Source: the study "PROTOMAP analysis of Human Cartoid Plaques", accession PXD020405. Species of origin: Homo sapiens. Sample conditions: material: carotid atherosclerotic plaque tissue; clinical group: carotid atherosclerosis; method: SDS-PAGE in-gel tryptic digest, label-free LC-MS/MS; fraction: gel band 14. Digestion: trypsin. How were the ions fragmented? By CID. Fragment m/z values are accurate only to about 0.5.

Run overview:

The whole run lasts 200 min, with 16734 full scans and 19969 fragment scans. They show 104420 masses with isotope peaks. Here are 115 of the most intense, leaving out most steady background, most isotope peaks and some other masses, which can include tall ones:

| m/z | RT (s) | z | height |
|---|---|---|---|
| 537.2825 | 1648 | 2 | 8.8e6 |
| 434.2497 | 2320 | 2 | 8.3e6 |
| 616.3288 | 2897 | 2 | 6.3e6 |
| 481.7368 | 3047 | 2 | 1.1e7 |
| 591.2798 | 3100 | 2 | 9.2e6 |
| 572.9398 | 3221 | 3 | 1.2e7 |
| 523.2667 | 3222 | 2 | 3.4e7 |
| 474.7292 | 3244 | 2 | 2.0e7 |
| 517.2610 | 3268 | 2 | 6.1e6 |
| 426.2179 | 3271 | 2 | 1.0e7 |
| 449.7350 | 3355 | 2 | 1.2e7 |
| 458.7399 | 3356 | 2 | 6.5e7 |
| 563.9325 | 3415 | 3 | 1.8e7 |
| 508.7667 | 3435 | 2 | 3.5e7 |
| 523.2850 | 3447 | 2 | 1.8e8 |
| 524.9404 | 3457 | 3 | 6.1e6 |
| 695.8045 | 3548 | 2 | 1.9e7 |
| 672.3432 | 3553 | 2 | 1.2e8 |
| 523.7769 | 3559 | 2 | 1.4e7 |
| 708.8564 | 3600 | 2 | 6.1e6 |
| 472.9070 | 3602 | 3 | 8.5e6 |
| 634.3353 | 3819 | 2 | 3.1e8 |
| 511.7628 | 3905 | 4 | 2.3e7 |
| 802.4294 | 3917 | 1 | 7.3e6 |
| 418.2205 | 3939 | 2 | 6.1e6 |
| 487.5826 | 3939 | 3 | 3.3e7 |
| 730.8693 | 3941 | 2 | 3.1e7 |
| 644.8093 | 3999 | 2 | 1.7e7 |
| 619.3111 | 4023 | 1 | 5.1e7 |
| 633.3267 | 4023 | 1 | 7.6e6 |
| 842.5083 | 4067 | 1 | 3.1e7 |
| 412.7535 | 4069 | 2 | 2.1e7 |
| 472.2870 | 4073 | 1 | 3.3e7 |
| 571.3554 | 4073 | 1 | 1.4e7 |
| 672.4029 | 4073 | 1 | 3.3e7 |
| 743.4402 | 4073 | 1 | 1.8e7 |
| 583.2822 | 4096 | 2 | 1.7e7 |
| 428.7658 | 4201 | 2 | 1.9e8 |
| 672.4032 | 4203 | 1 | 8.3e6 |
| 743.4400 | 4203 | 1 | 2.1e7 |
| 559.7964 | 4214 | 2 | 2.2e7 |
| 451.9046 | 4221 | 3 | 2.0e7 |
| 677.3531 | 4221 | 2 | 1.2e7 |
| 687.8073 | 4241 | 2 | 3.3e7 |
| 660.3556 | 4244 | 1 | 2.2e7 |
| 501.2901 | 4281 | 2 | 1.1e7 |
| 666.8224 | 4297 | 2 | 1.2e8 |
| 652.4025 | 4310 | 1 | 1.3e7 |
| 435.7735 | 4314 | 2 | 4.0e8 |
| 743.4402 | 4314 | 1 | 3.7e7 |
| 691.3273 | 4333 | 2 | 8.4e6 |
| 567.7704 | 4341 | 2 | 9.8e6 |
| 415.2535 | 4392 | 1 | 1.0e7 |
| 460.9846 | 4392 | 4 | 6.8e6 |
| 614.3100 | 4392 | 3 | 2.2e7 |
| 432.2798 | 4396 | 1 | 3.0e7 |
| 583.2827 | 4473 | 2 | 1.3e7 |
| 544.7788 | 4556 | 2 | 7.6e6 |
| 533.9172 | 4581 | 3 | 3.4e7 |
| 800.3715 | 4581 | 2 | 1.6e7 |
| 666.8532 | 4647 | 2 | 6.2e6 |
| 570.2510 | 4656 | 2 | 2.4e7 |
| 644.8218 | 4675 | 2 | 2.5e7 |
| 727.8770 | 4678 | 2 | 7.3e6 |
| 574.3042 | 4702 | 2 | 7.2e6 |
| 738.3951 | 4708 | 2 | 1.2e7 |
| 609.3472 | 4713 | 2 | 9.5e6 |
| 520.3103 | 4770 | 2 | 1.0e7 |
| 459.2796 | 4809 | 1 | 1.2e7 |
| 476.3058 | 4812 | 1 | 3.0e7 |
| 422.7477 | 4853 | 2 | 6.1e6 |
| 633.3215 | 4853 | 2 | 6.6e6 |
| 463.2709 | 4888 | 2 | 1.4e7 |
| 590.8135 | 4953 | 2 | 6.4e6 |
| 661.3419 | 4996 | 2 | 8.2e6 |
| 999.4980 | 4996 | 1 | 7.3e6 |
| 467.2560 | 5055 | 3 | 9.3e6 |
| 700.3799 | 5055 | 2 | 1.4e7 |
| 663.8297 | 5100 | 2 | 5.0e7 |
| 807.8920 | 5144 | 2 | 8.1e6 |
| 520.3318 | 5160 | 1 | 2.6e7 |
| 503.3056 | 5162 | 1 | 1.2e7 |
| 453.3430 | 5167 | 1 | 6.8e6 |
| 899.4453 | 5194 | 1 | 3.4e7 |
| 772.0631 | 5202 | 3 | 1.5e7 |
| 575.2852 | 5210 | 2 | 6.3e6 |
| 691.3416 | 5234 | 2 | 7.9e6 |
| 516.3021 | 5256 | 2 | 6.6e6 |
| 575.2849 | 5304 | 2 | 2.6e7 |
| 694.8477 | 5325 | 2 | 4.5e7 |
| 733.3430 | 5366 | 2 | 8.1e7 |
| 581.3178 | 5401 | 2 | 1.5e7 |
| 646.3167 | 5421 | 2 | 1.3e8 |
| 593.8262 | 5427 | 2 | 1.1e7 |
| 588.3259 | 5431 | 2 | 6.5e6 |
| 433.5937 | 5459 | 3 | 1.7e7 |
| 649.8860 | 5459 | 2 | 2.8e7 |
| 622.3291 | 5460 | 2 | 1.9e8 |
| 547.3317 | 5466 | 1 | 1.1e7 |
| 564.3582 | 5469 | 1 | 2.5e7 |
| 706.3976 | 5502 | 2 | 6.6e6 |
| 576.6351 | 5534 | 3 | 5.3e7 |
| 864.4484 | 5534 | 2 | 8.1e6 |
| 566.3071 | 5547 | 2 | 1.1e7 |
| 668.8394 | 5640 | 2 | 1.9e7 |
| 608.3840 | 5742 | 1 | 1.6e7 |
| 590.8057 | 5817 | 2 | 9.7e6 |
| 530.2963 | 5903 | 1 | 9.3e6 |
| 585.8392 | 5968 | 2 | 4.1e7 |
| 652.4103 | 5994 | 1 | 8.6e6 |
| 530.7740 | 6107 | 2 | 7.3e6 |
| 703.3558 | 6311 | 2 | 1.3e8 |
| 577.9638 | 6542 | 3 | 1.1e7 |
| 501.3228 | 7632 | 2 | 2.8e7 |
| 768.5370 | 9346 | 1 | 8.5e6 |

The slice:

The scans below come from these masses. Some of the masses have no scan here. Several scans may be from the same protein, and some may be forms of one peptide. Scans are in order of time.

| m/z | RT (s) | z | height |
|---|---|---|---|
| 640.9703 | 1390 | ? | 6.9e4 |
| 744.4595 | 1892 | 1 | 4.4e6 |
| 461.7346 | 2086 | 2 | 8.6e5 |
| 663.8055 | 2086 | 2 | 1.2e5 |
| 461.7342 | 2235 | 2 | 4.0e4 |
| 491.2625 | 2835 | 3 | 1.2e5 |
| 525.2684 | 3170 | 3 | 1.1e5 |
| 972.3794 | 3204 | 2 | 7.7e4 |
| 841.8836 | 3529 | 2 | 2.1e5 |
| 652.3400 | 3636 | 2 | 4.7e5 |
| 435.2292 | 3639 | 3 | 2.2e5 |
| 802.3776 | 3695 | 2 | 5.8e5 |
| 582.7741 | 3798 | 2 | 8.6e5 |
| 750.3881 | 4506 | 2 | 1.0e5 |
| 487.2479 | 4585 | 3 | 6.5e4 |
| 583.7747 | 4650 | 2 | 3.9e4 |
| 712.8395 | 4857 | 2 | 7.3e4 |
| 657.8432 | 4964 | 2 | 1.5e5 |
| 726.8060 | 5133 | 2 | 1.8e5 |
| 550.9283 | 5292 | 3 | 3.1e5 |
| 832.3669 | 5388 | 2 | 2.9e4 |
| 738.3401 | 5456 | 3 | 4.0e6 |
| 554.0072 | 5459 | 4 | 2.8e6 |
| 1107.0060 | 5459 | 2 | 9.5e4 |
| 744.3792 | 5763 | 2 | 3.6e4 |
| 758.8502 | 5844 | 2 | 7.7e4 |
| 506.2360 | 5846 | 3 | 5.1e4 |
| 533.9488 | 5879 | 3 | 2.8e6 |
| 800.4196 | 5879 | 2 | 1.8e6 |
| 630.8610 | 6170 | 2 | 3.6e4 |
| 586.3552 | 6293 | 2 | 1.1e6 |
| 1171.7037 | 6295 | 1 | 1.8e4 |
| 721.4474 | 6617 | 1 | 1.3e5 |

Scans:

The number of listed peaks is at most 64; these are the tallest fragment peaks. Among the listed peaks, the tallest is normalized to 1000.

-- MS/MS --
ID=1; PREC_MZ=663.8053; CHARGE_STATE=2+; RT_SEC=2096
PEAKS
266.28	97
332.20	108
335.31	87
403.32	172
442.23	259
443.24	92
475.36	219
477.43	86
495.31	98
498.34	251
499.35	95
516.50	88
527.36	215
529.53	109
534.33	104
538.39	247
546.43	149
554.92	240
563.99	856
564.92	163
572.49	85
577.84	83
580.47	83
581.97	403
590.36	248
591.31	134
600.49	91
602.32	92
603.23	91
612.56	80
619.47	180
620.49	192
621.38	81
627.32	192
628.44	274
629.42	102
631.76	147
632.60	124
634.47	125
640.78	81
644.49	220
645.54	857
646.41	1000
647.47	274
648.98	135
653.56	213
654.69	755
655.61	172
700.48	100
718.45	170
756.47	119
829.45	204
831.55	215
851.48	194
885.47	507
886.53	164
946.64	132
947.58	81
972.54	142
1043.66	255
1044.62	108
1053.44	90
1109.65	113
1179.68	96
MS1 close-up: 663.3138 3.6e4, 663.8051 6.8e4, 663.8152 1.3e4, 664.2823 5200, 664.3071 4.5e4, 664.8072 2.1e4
Proposed peptide: YSEDLKDAQEK via the M+1 peak
P(correct): 90%
Other contenders: nothing close
Labelled peaks: 654.69 parent-H2O^2 | 581.97 y10^2 | 590.36 y5 or b5-H2O | 538.39 y9^2 | 475.36 y4 | 831.55 y7 | 851.48 b7 | 718.45 y6 or b6-H2O | 946.64 y8 | 700.48 y6-H2O | 495.31 b4 | 1179.68 b10 | 947.58 y8 iso1

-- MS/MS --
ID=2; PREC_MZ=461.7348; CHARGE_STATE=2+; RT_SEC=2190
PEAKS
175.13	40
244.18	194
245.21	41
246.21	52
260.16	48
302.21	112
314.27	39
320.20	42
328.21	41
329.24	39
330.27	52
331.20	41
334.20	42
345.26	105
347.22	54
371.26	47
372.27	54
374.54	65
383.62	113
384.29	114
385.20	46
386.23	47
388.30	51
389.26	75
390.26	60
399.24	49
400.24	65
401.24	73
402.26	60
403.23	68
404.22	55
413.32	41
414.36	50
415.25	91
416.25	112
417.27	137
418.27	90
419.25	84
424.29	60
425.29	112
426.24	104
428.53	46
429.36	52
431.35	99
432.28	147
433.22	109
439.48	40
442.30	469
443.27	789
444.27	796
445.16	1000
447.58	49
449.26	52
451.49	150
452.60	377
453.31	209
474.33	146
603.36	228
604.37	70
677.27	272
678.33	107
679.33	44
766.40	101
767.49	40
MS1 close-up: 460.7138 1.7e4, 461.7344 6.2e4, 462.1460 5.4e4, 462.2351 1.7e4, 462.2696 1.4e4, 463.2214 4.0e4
Proposed peptide: RTSSTENK
P(correct): 70%
Other contenders: nothing close
Labelled peaks: 452.60 parent-H2O^2 | 244.18 y2-NH3 | 432.28 b4 | 474.33 y4-NH3 | 345.26 b3 | 766.40 y7 | 415.25 b4-NH3 | 372.27 y3-H2O | 414.36 b4-H2O | 328.21 b3-NH3 | 767.49 y7 iso1

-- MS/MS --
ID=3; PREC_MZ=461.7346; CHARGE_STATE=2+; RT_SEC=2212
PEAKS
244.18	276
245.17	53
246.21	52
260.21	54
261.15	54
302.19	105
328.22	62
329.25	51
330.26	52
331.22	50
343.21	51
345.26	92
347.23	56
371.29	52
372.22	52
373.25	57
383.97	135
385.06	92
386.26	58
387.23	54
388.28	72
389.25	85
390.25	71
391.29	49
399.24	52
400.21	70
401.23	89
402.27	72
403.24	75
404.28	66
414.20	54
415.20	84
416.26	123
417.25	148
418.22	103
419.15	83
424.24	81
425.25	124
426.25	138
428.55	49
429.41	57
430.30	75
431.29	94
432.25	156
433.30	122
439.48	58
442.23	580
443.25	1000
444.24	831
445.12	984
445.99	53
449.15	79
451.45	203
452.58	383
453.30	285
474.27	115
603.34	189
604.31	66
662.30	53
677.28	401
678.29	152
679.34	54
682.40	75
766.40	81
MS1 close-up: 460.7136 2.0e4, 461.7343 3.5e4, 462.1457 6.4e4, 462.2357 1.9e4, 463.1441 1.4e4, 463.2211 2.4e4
Proposed peptide: RTSSTENK
P(correct): 98%
Other contenders: nothing close
Labelled peaks: 452.58 parent-H2O^2 | 244.18 y2-NH3 | 432.25 b4 | 383.97 y7^2 | 474.27 y4-NH3 | 345.26 b3 | 415.20 b4-NH3 | 766.40 y7 | 328.22 b3-NH3 | 373.25 y3-NH3 | 414.20 b4-H2O | 662.30 b6 | 372.22 y3-H2O

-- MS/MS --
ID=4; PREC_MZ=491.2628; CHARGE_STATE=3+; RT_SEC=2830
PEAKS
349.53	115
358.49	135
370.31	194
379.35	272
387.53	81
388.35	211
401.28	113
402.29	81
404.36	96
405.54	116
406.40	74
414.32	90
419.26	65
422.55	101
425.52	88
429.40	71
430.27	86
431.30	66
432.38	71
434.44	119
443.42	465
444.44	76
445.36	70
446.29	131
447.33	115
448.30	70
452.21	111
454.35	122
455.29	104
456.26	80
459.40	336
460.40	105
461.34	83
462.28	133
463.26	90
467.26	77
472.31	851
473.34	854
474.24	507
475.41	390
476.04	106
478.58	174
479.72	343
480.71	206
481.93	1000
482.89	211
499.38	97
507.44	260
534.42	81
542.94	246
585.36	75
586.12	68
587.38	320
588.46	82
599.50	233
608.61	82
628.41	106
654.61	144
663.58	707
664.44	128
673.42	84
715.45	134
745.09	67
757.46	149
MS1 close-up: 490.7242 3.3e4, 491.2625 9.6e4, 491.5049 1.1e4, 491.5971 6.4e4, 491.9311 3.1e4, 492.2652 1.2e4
Proposed peptide: EEQKAQEIQQLK
P(correct): 95%
Other contenders: nothing close
Labelled peaks: 663.58 b11^2 | 479.72 y8^2 | 542.94 b9^2 | 388.35 y3

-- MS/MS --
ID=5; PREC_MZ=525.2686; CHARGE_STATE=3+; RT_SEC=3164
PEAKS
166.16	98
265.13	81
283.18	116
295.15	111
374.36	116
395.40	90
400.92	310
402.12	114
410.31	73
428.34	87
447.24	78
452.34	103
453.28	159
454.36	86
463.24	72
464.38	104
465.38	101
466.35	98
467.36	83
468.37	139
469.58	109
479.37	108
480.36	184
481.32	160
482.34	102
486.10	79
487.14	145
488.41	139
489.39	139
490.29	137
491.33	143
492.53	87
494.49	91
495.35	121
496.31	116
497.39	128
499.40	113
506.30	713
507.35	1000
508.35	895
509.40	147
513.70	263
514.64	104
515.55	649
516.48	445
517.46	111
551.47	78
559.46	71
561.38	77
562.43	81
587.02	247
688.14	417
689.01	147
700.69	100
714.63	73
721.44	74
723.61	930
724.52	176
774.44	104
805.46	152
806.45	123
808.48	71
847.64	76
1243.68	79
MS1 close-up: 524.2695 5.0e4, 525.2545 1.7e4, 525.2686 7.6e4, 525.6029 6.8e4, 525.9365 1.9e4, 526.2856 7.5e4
Proposed peptide: KASDAEGDVAALN(deam)RR
P(correct): 95%
Other contenders: nothing close
Labelled peaks: 723.61 y14^2 | 688.14 y13^2 | 400.92 y7^2 | 587.02 y11^2 | 487.14 y9^2 | 499.40 b11-H2O^2 | 774.44 b8 | 700.69 b14^2 | 166.16 y2^2 | 428.34 b9-H2O^2 or y3-H2O | 1243.68 b13 | 551.47 y10^2 | 714.63 y14-H2O^2 | 559.46 y4

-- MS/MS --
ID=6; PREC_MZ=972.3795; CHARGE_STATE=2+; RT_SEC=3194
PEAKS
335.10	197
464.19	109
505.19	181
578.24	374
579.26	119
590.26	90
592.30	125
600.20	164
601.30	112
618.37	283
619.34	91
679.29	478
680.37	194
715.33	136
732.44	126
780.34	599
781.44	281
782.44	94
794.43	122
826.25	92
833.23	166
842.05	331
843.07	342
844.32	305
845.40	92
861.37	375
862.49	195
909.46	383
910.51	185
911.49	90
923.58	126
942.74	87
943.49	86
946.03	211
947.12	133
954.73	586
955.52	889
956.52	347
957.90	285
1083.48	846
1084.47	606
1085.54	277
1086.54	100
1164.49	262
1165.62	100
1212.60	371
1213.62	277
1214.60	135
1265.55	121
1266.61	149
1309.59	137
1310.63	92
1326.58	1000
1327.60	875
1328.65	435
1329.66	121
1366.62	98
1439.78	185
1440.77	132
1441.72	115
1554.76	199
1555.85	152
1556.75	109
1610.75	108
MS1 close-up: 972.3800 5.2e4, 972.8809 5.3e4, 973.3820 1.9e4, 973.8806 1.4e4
Proposed peptide: TC(cam)QDINEC(pam)ETTNEC(cam)R
P(correct): 90%
Other contenders: nothing close
Labelled peaks: 1326.58 y10 | 1327.60 y10 iso1 | 1083.48 y8 | 1084.47 y8 iso1 | 780.34 y6 | 679.29 y5 | 909.46 y7 | 861.37 b7 | 578.24 y4 | 1212.60 y9 | 842.05 y13^2 | 618.37 b5 | 781.44 y6 iso1 | 1213.62 y9 iso1 | 1164.49 b9 | 1554.76 y12 | 335.10 y2 | 862.49 b7 iso1 | 680.37 y5 iso1 | 1439.78 y11 | 910.51 y7 iso1 | 505.19 b4 | 600.20 b5-H2O | 1555.85 y12 iso1 | 715.33 b6-NH3 | 1440.77 y11 iso1 | 732.44 b6 | 1265.55 b10 | 579.26 y4 iso1 | 464.19 y3 | 1165.62 b9 iso1 | 1366.62 b11 | 619.34 b5 iso1 | 590.26 a5

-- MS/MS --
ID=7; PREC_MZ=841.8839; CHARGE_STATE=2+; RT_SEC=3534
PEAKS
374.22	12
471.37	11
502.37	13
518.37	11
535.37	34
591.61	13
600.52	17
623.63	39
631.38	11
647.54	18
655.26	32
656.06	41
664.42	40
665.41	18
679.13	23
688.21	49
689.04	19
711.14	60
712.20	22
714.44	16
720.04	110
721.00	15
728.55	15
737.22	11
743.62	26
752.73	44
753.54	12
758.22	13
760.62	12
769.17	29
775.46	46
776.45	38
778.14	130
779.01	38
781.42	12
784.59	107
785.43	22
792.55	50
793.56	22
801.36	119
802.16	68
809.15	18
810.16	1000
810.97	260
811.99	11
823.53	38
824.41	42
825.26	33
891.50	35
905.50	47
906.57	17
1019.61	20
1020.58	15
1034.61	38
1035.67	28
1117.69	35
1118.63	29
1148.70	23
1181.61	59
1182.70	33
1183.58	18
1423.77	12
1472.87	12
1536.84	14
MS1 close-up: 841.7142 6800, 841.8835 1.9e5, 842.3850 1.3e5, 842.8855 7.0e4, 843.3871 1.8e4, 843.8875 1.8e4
Proposed peptide: DEEKM(ox)ELQEM(ox)QLK
P(correct): 50%
Other contenders: DEEKM(ox)EIQEM(ox)QLK - 50%
Labelled peaks (first sequence): 720.04 y11^2 | 784.59 y12^2 | 1181.61 y9 | 792.55 y6 | 905.50 y7 | 664.42 y5 | 1034.61 y8 | 891.50 b7 | 535.37 y4 | 1182.70 y9 iso1 | 1035.67 y8 iso1 | 1148.70 b9 | 793.56 y6 iso1 | 1019.61 b8 | 665.41 y5 iso1 | 906.57 y7 iso1 | 1020.58 b8 iso1

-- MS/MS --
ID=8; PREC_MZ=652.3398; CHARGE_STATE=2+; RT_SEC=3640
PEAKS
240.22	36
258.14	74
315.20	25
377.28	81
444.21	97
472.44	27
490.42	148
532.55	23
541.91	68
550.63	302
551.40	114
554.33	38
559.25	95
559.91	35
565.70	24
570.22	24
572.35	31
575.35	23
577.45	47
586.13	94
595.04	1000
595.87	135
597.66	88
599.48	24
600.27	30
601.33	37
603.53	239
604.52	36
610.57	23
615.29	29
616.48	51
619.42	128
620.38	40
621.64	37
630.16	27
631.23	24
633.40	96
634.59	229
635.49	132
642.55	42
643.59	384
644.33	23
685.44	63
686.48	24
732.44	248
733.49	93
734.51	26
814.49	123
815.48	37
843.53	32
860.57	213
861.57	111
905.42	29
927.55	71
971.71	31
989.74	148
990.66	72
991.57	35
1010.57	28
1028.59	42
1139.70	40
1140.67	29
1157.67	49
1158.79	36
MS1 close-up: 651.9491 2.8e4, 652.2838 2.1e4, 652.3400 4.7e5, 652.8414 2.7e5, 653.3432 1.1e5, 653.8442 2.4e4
Proposed peptide: DAQEKLELTEK
P(correct): 99%
Other contenders: nothing close
Labelled peaks: 595.04 y10^2 | 643.59 parent-H2O^2 | 550.63 y9-H2O^2 | 732.44 y6 | 860.57 y7 | 490.42 y4 | 989.74 y8 | 619.42 y5 | 814.49 b7 | 861.57 y7 iso1 | 444.21 b4 | 559.25 y9^2 | 586.13 y10-H2O^2 | 733.49 y6 iso1 | 377.28 y3 | 258.14 y2-H2O | 990.66 y8 iso1 | 927.55 b8 | 685.44 b6 | 1157.67 b10 | 1028.59 b9 | 1139.70 b10-H2O | 620.38 y5 iso1 | 554.33 b5-H2O | 815.48 b7 iso1 | 601.33 y5-H2O | 1158.79 b10 iso1 | 843.53 y7-NH3 | 572.35 b5 | 971.71 y8-H2O | 1010.57 b9-H2O | 472.44 y4-H2O | 315.20 b3 | 686.48 b6 iso1

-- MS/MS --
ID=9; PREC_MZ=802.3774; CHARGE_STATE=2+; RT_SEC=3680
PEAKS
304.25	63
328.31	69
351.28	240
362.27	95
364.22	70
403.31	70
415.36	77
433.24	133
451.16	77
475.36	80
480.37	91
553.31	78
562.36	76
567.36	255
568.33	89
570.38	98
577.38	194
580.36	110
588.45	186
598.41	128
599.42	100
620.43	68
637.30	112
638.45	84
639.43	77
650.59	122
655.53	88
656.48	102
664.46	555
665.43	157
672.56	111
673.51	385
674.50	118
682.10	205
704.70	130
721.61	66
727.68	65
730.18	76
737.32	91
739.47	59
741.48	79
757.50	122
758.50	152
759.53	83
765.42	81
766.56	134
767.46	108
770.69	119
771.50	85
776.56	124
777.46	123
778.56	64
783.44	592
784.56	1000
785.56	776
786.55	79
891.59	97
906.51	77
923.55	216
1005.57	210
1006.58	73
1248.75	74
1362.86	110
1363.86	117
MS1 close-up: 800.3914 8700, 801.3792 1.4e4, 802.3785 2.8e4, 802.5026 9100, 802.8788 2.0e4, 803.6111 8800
Proposed peptide: LQNNENNISC(pam)VER
P(correct): 90%
Other contenders: nothing close
Labelled peaks: 664.46 y5 | 923.55 b8-NH3 | 1005.57 y8 | 682.10 y11^2 | 577.38 y4 | 665.43 y5 iso1 | 1363.86 y11 iso1 | 1362.86 y11 | 891.59 y7 | 1248.75 y10 | 1006.58 y8 iso1 | 403.31 y3 | 328.31 a3 | 304.25 y2

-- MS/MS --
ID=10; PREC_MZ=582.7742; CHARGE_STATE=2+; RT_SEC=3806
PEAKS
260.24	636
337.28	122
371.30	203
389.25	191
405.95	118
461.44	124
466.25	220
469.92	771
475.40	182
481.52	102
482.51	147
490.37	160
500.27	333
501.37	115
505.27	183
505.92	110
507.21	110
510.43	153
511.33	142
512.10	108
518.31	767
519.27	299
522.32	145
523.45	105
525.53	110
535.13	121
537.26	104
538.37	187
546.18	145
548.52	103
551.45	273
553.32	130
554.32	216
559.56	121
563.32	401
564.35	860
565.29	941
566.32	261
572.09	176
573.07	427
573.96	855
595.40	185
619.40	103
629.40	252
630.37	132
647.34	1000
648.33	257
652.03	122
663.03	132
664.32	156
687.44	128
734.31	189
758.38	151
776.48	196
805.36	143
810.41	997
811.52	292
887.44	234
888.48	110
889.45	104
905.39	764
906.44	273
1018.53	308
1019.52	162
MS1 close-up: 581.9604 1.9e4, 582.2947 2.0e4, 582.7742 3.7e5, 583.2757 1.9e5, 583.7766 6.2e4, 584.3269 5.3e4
Proposed peptide: EM(ox)EEQIEIK
P(correct): 98%
Other contenders: nothing close
Labelled peaks: 573.96 parent-H2O^2 | 518.31 y8^2 | 905.39 b7 | 260.24 y2 | 1018.53 b8 | 906.44 b7 iso1 | 887.44 b7-H2O | 371.30 y3-H2O or y6-H2O^2 | 776.48 b6 | 389.25 y3 | 1019.52 b8 iso1 | 758.38 b6-H2O | 535.13 b4

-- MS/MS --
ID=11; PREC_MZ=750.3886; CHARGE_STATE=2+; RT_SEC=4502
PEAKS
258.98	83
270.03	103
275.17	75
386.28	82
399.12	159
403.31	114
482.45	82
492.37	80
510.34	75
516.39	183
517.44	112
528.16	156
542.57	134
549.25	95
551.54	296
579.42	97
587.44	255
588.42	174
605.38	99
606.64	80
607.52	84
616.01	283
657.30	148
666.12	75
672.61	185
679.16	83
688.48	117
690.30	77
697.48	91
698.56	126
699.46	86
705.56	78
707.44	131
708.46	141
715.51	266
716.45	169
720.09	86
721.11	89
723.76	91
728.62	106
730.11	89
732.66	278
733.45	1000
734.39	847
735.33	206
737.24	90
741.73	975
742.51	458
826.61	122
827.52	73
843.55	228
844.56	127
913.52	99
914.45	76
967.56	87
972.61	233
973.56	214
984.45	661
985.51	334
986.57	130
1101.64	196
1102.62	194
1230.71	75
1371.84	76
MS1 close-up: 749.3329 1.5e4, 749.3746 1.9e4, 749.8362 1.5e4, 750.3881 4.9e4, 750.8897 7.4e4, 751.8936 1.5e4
Proposed peptide: (fo)-QLEEEQQALQKK
P(correct): 90%
Other contenders: nothing close
Labelled peaks: 741.73 parent-H2O^2 | 984.45 b8 | 985.51 b8 iso1 | 551.54 y9^2 | 616.01 y10^2 | 715.51 y6 | 587.44 y5 | 972.61 y8 | 843.55 y7 | 1101.64 y9 | 672.61 y11^2 | 516.39 y4 | 399.12 b3 | 528.16 b4 | 657.30 b5 | 844.56 y7 iso1 | 403.31 y3 | 913.52 b7 | 697.48 y6-H2O | 386.28 y3-NH3 | 275.17 y2 | 510.34 b4-H2O | 1230.71 y10

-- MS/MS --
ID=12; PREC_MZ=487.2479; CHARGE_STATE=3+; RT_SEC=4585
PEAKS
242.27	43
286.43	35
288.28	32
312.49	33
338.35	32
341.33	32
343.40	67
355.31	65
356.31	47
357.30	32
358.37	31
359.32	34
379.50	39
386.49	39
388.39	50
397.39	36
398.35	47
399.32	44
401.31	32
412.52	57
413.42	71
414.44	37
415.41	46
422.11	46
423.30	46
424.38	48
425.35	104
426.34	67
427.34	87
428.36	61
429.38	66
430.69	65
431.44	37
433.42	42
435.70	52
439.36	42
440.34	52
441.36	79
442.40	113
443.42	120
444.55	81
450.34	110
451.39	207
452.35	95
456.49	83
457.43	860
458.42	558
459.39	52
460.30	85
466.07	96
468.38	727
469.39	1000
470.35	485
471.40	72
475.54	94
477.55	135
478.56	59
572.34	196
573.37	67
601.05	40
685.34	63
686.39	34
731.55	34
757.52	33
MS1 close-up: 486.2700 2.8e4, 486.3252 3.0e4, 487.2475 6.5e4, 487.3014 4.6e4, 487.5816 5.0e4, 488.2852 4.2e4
Proposed peptide: LKEGM(ox)LSIM(ox)SYR
P(correct): 90%
Other contenders: nothing close
Labelled peaks: 572.34 y4 | 443.42 y7^2 | 425.35 y3 | 573.37 y4 iso1 | 685.34 y5 | 242.27 b2 | 686.39 y5 iso1

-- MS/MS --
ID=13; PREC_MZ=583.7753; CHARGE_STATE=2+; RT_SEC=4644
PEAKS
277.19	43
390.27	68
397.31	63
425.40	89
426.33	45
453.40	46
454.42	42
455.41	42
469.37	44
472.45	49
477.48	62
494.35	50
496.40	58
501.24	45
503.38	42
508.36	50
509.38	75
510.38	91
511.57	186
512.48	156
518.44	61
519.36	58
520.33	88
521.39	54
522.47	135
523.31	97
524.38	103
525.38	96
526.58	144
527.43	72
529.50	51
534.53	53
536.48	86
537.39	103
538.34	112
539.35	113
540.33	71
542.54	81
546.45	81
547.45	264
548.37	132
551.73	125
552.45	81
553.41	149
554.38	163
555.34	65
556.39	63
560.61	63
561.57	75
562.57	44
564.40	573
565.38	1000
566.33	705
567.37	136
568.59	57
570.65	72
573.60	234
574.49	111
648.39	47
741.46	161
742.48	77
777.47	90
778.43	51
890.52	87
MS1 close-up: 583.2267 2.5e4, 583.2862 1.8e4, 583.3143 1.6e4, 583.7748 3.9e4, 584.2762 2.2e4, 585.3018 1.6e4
Proposed peptide: M(ox)ELQEMQ(deam)LK
P(correct): 25%
Other contenders: M(ox)EIQEMQ(deam)LK - 25%; M(ox)ELQ(deam)EMQLK - 20%
Labelled peaks (first sequence): 510.38 y8^2 | 777.47 y6 | 520.33 y4 | 890.52 y7 | 390.27 b3 | 277.19 b2

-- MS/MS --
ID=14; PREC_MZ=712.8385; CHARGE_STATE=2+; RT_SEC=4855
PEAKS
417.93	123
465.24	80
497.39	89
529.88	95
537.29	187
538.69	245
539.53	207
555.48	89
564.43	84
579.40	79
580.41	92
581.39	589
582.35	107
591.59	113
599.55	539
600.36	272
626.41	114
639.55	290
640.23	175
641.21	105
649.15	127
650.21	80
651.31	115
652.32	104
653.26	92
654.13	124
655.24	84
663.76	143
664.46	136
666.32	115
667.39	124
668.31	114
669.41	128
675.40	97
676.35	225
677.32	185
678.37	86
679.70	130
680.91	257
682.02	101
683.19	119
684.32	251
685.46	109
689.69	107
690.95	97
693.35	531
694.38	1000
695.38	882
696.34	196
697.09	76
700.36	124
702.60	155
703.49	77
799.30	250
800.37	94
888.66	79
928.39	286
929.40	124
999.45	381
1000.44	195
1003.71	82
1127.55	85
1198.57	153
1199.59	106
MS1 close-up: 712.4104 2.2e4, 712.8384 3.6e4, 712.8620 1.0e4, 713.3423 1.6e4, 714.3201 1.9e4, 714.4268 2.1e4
Proposed peptide: LLAQAEDFDQM(ox)K
P(correct): 99%
Other contenders: nothing close
Labelled peaks: 599.55 y10^2 | 999.45 y8 | 928.39 y7 | 684.32 y5 | 799.30 y6 | 1000.44 y8 iso1 | 537.29 y4 | 1198.57 y10 | 929.40 y7 iso1 | 666.32 y5-H2O | 626.41 b6 | 685.46 y5 iso1 | 1199.59 y10 iso1 | 800.37 y6 iso1 | 497.39 b5 | 1127.55 y9 | 564.43 y9^2 | 888.66 b8

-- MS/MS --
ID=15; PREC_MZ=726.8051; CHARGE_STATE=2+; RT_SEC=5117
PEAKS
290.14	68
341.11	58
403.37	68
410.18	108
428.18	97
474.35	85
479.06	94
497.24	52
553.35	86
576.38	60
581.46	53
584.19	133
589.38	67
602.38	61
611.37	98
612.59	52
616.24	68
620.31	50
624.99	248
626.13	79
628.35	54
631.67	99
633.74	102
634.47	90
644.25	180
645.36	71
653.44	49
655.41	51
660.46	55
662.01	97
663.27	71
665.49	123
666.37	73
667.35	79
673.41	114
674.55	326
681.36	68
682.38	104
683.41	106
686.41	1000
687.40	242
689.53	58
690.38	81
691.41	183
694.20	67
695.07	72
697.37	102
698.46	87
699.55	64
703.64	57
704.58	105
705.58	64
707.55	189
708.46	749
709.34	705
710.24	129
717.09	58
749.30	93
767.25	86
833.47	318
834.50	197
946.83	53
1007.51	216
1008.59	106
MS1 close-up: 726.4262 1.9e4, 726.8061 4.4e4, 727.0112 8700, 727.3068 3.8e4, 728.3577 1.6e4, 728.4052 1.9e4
Proposed peptide: EGDGSC(pam)FPDALDR
P(correct): 90%
Other contenders: nothing close
Labelled peaks: 686.41 y6 | 833.47 y7 | 687.40 y6 iso1 | 1007.51 y8 | 834.50 y7 iso1 | 1008.59 y8 iso1 | 633.74 y11^2 | 428.18 b5-H2O | 749.30 b7-H2O | 767.25 b7 | 474.35 y4 | 403.37 y3 | 290.14 y2 | 589.38 y5 | 602.38 b6-H2O | 576.38 y10^2 | 341.11 b4-H2O | 620.31 b6

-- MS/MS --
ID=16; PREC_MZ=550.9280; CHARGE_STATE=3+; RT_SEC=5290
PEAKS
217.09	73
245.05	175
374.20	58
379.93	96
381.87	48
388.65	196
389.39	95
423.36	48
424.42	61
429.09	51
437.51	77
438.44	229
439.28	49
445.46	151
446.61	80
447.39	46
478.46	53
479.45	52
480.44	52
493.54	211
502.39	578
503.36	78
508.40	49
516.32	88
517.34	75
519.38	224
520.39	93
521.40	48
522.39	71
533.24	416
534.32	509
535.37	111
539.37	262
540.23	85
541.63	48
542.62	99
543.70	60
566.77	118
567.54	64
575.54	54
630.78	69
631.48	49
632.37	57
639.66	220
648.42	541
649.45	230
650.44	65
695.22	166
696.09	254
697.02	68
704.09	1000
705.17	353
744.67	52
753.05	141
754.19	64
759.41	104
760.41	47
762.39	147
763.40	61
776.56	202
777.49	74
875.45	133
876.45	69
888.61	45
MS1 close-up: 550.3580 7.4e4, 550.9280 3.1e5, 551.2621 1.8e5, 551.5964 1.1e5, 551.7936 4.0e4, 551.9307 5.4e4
Proposed peptide: DEEKMELQEMQLK
P(correct): 50%
Other contenders: DEEKMEIQEMQLK - 50%
Labelled peaks (first sequence): 704.09 y11^2 | 502.39 b8^2 or b4 | 648.42 y5 | 649.45 y5 iso1 | 438.44 b7^2 | 519.38 y4 | 639.66 y10^2 | 493.54 b8-H2O^2 | 776.56 y6 | 388.65 y6^2 | 245.05 b2 | 445.46 y7^2 | 762.39 b6 | 753.05 b12^2 | 875.45 b7 | 759.41 y6-NH3 or y12-H2O^2 | 379.93 y6-H2O^2 | 520.39 y4 iso1 | 777.49 y6 iso1 | 217.09 a2 | 876.45 b7 iso1 | 763.40 b6 iso1 | 374.20 b3 | 632.37 b10^2 | 575.54 y9^2 | 381.87 b6^2

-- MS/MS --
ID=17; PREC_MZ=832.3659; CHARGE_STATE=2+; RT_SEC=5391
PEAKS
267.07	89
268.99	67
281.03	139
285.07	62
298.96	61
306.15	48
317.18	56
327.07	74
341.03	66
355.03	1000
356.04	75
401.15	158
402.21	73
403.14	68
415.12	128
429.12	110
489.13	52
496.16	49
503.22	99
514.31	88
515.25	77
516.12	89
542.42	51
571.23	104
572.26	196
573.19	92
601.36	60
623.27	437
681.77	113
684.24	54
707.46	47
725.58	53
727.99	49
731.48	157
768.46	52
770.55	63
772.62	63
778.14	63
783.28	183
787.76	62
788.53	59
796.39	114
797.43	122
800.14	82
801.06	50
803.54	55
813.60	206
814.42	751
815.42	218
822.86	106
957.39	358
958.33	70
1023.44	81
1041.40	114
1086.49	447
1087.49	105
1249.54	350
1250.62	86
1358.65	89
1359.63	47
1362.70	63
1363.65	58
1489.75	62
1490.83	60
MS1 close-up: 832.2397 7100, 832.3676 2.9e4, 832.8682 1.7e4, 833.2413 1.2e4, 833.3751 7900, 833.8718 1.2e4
Proposed peptide: TTVLYEC(pam)C(cam)PGYMR
P(correct): 90%
Other contenders: nothing close
Labelled peaks: 1086.49 y8 | 623.27 y5 | 957.39 y7 | 1249.54 y9 | 783.28 y6 | 731.48 y11^2 | 415.12 b4 | 1041.40 b8 | 681.77 y10^2 | 1087.49 y8 iso1 | 1358.65 b11 | 1250.62 y9 iso1 | 1023.44 b8-H2O | 958.33 y7 iso1 | 306.15 y2 | 707.46 b6 | 1359.63 b11 iso1

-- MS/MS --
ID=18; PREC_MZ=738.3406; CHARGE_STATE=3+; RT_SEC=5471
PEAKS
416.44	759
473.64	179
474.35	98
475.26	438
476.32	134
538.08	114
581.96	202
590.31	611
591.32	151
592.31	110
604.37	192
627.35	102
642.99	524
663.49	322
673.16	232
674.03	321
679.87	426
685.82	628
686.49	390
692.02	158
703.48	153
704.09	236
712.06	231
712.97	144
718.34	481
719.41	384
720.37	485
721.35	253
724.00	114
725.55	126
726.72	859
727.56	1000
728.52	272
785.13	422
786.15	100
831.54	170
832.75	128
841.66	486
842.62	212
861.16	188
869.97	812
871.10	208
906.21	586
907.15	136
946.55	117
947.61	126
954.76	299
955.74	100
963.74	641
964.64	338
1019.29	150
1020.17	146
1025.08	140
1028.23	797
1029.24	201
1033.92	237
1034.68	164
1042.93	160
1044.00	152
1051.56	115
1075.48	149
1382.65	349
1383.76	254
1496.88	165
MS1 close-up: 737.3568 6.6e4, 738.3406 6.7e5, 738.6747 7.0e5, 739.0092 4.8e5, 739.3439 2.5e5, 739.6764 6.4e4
Proposed peptide: GTEDELDKYSEDLKDAQEK
P(correct): 99%
Other contenders: nothing close
Labelled peaks: 727.56 y12^2 | 869.97 b15^2 | 1028.23 y17^2 | 416.44 y7^2 | 963.74 y16^2 | 685.82 y17^3 | 590.31 y5 | 906.21 y15^2 | 642.99 y16^3 | 841.66 y14^2 | 718.34 y6 | 475.26 y4 | 785.13 y13^2 | 1382.65 b12 | 663.49 y11^2 | 1383.76 b12 iso1 | 1033.92 b18^2 | 581.96 y10^2 | 604.37 y15^3 or b16^3 | 831.54 y7 | 692.02 b12^2 | 591.32 y5 iso1 | 1075.48 y9 | 1025.08 b18-H2O^2 | 476.32 y4 iso1 | 946.55 y8 | 1051.56 b9 | 538.08 y9^2 | 627.35 b6-H2O

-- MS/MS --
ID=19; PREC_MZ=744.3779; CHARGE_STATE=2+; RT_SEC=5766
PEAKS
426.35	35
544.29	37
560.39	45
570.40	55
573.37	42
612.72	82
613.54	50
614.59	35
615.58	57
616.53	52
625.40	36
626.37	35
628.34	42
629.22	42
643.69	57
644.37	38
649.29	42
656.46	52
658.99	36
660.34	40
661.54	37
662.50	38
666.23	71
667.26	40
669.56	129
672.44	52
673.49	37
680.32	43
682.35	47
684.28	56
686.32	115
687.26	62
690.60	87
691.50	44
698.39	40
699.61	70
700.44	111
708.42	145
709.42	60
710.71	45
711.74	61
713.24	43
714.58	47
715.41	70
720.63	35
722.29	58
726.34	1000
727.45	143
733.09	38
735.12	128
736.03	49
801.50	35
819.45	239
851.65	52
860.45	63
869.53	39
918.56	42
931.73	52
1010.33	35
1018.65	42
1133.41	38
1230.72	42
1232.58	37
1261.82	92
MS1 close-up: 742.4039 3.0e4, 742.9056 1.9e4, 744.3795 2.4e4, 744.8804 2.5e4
Proposed peptide: AALVSGAVSINSC(cam)PAA
P(correct): 90%
Other contenders: nothing close
Labelled peaks: 819.45 y8 | 669.56 b8 | 735.12 parent-H2O^2 | 715.41 y7-NH3 | 570.40 b7 | 851.65 b10-H2O | 1230.72 b13 | 918.56 y9 | 869.53 b10 | 1232.58 y13 | 801.50 y8-H2O

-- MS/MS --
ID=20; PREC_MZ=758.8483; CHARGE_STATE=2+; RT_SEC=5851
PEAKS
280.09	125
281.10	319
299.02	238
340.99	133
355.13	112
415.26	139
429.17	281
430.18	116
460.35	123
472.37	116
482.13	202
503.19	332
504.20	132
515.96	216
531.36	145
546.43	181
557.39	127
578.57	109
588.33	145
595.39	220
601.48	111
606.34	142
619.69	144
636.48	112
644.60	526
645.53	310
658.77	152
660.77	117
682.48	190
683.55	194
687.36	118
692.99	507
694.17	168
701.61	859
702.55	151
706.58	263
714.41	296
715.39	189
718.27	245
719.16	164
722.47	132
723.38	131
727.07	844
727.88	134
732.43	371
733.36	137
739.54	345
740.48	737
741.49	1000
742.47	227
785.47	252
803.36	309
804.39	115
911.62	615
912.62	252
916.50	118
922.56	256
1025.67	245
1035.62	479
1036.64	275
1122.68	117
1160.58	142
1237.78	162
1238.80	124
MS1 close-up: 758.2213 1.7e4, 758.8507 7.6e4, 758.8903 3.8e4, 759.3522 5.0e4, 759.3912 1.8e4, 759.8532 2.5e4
Proposed peptide: DIKDEIAHISDM(ox)N
P(correct): 99%
Other contenders: nothing close
Labelled peaks: 701.61 y12^2 | 692.99 b12^2 | 1035.62 b9 | 732.43 y6 | 803.36 y7 | 714.41 b6 | 1036.64 b9 iso1 | 922.56 b8 | 785.47 b7 | 595.39 y5 | 482.13 y4 | 1237.78 b11 | 1160.58 y10 | 733.36 y6 iso1 | 280.09 y2 | 1238.80 b11 iso1 | 916.50 y8 | 1122.68 b10 | 472.37 b4 | 804.39 y7 iso1 | 601.48 b5

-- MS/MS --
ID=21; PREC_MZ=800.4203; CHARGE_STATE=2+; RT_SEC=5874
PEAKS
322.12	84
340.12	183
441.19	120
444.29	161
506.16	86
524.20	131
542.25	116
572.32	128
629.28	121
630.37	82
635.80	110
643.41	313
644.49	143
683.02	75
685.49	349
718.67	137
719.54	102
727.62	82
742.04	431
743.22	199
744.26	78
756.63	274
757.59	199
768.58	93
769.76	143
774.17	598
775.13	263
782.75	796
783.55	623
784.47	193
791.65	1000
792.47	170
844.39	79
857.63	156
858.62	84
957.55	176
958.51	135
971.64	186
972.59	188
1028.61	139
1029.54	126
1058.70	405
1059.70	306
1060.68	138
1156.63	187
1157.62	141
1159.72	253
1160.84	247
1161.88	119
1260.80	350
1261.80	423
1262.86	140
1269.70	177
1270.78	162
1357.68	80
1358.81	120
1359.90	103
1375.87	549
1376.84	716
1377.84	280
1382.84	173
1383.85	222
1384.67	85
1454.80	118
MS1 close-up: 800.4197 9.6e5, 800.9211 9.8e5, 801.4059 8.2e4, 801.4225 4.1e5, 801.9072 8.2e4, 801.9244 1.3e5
Proposed peptide: SHDTTSNTLAQLLAK
P(correct): 99%
Other contenders: nothing close
Labelled peaks: 791.65 parent-H2O^2 | 1375.87 y13 | 1058.70 y10 | 1260.80 y12 | 643.41 y6 | 1059.70 y10 iso1 | 756.63 y7 | 1159.72 y11 | 1156.63 b11 | 971.64 y9 | 340.12 b3 | 1269.70 b12 | 957.55 b9 | 1382.84 b13 | 1270.78 b12 iso1 | 444.29 y4 | 857.63 y8 | 644.49 y6 iso1 | 1157.62 b11 iso1 | 1028.61 b10 | 958.51 b9 iso1 | 524.20 b5-H2O | 572.32 y5 | 629.28 b6 | 1358.81 y13-NH3 | 441.19 b4 | 542.25 b5 | 1359.90 y13-NH3 iso1 | 858.62 y8 iso1 | 322.12 b3-H2O | 727.62 b14^2 | 844.39 b8 | 683.02 b13-H2O^2

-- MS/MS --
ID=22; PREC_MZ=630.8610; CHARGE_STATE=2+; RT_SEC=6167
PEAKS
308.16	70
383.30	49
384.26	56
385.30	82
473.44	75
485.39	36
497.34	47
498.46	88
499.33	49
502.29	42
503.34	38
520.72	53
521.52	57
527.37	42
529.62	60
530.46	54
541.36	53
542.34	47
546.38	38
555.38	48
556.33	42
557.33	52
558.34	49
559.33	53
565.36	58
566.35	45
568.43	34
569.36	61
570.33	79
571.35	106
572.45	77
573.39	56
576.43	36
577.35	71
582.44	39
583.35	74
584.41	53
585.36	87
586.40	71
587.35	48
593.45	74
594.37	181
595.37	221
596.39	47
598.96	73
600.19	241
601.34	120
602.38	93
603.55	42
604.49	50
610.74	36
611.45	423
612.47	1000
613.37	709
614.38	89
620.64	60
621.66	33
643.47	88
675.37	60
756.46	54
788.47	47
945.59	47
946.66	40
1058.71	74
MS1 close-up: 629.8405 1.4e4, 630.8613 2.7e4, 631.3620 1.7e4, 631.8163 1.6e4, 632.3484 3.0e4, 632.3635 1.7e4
Relative to scan 21, this peptide measures about 339.12 Da lighter. Recurring here: that scan's y6, y7 and y10.
Proposed peptide: TTSNTLAQLLAK
P(correct): 50%
Other contenders: nothing close
Labelled peaks: 600.19 b6-H2O | 571.35 y11-H2O^2 | 643.47 y6 | 1058.71 y10 | 756.46 y7 | 555.38 y5-NH3

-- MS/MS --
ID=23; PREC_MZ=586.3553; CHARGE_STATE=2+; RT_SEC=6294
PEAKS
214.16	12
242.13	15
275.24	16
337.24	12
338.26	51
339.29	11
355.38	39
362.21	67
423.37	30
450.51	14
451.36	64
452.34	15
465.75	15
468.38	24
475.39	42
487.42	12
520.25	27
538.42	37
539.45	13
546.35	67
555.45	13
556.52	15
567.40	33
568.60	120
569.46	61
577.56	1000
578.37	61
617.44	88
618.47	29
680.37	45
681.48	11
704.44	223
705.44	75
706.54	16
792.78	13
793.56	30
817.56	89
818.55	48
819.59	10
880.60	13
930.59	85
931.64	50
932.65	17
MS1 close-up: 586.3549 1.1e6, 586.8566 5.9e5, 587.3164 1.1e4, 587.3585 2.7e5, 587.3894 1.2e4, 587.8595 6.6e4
Proposed peptide: QLLLSAALSAGK
P(correct): 99%
Other contenders: nothing close
Labelled peaks: 577.56 parent-H2O^2 | 704.44 y8 | 817.56 y9 | 617.44 y7 | 930.59 y10 | 705.44 y8 iso1 | 546.35 y6 | 362.21 y4 | 451.36 b4-NH3 | 338.26 b3-NH3 | 931.64 y10 iso1 | 818.55 y9 iso1 | 680.37 b7-NH3 | 475.39 y5 | 355.38 b3 | 538.42 b5-NH3 | 793.56 b8-NH3 | 618.47 y7 iso1 | 468.38 b4 | 275.24 y3 | 452.34 b4-NH3 iso1 | 539.45 b5-NH3 iso1 | 681.48 b7-NH3 iso1

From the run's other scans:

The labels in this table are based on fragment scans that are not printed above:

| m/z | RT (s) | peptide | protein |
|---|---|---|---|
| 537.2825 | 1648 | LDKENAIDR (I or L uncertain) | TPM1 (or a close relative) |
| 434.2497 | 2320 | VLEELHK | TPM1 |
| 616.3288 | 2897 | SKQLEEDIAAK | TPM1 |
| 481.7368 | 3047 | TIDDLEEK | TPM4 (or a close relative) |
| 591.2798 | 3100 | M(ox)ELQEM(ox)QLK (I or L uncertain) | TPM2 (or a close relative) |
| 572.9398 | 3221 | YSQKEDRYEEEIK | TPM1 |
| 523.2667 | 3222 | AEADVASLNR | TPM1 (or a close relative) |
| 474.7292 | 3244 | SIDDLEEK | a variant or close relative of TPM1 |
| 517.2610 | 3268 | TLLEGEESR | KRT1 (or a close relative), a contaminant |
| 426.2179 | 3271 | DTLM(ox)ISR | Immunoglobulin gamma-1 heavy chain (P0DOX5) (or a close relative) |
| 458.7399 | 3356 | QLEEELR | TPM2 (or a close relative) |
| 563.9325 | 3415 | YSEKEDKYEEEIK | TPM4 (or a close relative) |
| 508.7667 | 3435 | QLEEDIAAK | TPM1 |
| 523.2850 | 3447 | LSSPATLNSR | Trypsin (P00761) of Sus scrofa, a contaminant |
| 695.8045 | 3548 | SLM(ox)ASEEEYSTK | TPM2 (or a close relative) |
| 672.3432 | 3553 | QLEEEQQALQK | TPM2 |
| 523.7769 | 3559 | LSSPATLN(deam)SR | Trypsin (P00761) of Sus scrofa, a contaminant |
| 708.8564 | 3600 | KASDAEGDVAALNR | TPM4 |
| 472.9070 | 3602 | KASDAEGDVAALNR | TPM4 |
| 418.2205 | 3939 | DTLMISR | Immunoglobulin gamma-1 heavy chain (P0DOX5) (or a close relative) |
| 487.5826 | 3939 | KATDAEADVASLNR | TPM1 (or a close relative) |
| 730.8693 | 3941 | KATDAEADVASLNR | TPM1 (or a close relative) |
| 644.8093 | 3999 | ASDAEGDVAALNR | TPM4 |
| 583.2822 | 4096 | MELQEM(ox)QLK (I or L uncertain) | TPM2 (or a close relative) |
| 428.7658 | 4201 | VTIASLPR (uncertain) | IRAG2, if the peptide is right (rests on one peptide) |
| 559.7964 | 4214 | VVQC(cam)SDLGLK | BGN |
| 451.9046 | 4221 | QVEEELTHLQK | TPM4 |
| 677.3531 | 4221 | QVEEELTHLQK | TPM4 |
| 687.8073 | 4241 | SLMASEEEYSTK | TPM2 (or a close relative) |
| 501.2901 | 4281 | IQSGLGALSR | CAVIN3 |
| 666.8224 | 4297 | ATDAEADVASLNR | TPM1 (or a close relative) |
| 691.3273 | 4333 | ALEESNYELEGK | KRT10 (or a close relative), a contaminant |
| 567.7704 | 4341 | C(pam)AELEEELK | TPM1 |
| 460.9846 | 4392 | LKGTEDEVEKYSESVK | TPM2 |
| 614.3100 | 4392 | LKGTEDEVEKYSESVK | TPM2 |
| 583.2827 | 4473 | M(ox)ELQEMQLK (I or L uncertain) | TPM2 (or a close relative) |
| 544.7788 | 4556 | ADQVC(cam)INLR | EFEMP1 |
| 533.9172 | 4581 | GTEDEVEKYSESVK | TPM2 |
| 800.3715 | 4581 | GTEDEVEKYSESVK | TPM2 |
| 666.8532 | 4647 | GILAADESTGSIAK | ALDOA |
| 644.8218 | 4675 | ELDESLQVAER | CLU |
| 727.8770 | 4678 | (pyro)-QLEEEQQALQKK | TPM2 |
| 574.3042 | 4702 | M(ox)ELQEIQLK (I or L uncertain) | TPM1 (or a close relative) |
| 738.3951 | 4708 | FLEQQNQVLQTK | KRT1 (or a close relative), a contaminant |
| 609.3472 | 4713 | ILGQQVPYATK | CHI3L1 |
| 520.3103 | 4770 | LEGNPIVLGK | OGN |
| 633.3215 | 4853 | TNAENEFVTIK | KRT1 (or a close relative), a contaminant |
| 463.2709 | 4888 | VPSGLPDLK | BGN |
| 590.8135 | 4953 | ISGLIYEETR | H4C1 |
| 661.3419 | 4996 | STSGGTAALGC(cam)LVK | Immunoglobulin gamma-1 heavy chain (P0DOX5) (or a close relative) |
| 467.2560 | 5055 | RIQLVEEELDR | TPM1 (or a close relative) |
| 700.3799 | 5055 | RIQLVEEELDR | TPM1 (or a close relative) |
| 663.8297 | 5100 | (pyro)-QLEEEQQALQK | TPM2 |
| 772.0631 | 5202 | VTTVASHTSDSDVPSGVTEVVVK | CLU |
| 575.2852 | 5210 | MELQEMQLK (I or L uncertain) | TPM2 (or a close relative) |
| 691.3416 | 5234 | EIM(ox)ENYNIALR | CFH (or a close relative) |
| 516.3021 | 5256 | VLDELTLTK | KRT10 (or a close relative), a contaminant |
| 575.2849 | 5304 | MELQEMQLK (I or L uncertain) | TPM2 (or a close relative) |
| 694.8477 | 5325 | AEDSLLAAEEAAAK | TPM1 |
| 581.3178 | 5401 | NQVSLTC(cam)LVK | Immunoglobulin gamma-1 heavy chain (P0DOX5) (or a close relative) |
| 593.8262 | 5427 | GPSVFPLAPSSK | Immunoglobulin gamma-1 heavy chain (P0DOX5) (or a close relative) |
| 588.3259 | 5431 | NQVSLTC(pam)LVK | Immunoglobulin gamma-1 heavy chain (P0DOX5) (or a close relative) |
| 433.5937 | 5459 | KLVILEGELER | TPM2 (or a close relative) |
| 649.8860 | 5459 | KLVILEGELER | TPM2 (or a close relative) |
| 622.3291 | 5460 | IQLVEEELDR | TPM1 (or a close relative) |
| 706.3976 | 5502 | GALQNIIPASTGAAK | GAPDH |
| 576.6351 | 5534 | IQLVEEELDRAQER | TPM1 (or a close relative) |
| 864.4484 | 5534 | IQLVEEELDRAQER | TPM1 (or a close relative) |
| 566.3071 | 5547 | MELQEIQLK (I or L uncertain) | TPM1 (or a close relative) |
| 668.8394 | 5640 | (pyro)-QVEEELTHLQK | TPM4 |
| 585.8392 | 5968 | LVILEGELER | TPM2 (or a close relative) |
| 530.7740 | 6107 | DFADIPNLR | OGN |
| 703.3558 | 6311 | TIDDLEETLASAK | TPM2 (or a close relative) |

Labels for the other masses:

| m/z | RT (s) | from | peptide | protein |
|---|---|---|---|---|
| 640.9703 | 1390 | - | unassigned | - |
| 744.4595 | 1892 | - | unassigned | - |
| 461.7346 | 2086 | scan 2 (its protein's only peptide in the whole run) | RTSSTENK (uncertain) | KDM2A, if the peptide is right (rests on one peptide) |
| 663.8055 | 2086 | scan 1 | YSEDLKDAQEK via the M+1 peak | TPM4 |
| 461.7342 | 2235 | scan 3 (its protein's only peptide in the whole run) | RTSSTENK | KDM2A (rests on one peptide) |
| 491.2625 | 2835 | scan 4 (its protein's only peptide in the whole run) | EEQKAQEIQQLK | CHRNA3 (rests on one peptide) |
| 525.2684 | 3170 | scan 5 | KASDAEGDVAALN(deam)RR | TPM4 |
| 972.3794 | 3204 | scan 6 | TC(cam)QDINEC(pam)ETTNEC(cam)R | EFEMP1 |
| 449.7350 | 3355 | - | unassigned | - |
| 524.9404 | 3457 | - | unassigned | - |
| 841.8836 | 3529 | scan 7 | DEEKM(ox)ELQEM(ox)QLK (I or L uncertain) | TPM2 (or a close relative) |
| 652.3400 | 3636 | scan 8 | DAQEKLELTEK | TPM4 |
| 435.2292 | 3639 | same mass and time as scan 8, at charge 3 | DAQEKLELTEK | TPM4 |
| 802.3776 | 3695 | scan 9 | LQNNENNISC(pam)VER | CFHR1 (or a close relative) |
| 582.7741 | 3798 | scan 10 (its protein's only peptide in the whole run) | EM(ox)EEQIEIK | EVI5L (rests on one peptide) |
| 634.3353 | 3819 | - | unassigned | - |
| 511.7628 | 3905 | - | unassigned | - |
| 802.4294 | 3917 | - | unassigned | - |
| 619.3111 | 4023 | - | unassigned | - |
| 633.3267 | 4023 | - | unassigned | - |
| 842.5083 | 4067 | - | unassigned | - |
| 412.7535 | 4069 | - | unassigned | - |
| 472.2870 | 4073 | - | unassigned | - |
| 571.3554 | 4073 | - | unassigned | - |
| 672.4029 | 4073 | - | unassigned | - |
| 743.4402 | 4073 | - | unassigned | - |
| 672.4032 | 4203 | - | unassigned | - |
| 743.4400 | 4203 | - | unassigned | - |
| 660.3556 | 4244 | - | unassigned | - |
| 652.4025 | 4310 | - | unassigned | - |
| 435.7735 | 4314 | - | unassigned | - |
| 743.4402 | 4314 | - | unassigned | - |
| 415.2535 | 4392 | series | likely an ethoxylated polymer, in a series with steps of C2H4O | - |
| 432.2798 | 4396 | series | likely an ethoxylated polymer, in a series with steps of C2H4O | - |
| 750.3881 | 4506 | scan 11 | (fo)-QLEEEQQALQKK | TPM2 |
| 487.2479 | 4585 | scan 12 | LKEGM(ox)LSIM(ox)SYR | C5 |
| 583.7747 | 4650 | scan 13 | M(ox)ELQEMQ(deam)LK (only a guess) | TPM2 (or a close relative), if the peptide is right |
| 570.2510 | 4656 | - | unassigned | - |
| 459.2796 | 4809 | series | likely an ethoxylated polymer, in a series with steps of C2H4O | - |
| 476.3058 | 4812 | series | likely an ethoxylated polymer, in a series with steps of C2H4O | - |
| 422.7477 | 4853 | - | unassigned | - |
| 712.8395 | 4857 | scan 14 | LLAQAEDFDQM(ox)K | ATP6V0D2 |
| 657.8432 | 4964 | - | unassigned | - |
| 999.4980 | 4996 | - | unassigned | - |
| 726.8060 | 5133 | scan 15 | EGDGSC(pam)FPDALDR | CHI3L1 |
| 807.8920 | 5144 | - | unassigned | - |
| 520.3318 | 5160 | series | likely an ethoxylated polymer, in a series with steps of C2H4O | - |
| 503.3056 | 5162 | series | likely an ethoxylated polymer, in a series with steps of C2H4O | - |
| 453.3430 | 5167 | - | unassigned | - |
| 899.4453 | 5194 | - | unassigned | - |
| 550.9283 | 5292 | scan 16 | DEEKMELQEMQLK (I or L uncertain) | TPM2 (or a close relative) |
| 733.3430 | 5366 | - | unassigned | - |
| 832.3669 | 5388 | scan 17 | TTVLYEC(pam)C(cam)PGYMR | POSTN |
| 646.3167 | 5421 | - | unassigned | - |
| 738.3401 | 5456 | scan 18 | GTEDELDKYSEDLKDAQEK | TPM4 |
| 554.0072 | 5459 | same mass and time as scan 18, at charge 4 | GTEDELDKYSEDLKDAQEK | TPM4 |
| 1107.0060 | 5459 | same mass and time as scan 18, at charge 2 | GTEDELDKYSEDLKDAQEK | TPM4 |
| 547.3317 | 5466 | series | likely an ethoxylated polymer, in a series with steps of C2H4O | - |
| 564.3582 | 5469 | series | likely an ethoxylated polymer, in a series with steps of C2H4O | - |
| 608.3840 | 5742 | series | likely an ethoxylated polymer, in a series with steps of C2H4O | - |
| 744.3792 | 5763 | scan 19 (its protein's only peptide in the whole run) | AALVSGAVSINSC(cam)PAA | LAMA4 (rests on one peptide) |
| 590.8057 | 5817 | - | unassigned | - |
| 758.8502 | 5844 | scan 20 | DIKDEIAHISDM(ox)N | IKBIP |
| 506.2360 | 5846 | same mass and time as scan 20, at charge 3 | DIKDEIAHISDM(ox)N | IKBIP |
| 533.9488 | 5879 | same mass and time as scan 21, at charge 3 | SHDTTSNTLAQLLAK | CAVIN3 |
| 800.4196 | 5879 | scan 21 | SHDTTSNTLAQLLAK | CAVIN3 |
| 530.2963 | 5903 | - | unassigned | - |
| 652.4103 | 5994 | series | likely an ethoxylated polymer, in a series with steps of C2H4O | - |
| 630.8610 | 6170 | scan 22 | TTSNTLAQLLAK (uncertain) | CAVIN3, if the peptide is right |
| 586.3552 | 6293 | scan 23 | QLLLSAALSAGK | CHI3L1 |
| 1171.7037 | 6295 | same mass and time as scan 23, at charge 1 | QLLLSAALSAGK | CHI3L1 |
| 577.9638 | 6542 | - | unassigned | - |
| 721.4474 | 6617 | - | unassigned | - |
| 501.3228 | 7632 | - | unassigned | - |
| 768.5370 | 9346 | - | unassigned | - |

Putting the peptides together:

- Scans 1, 5, 8 and 18: 4 peptides of Isoform 2 of Tropomyosin alpha-4 chain (TPM4, P67936-2). These scans cover residues 52-91 of its 284 residues.
- Scans 7, 11 and 16: 2 peptides of Tropomyosin beta chain (TPM2, P07951). These scans cover residues 38-49 and 137-149 of its 284 residues. 1 of the peptides could also come from a close relative. Scan 13 may belong here too.
- Scans 15 and 23: 2 peptides of Chitinase-3-like protein 1 (CHI3L1, P36222). These scans cover residues 36-48 and 171-182 of its 383 residues.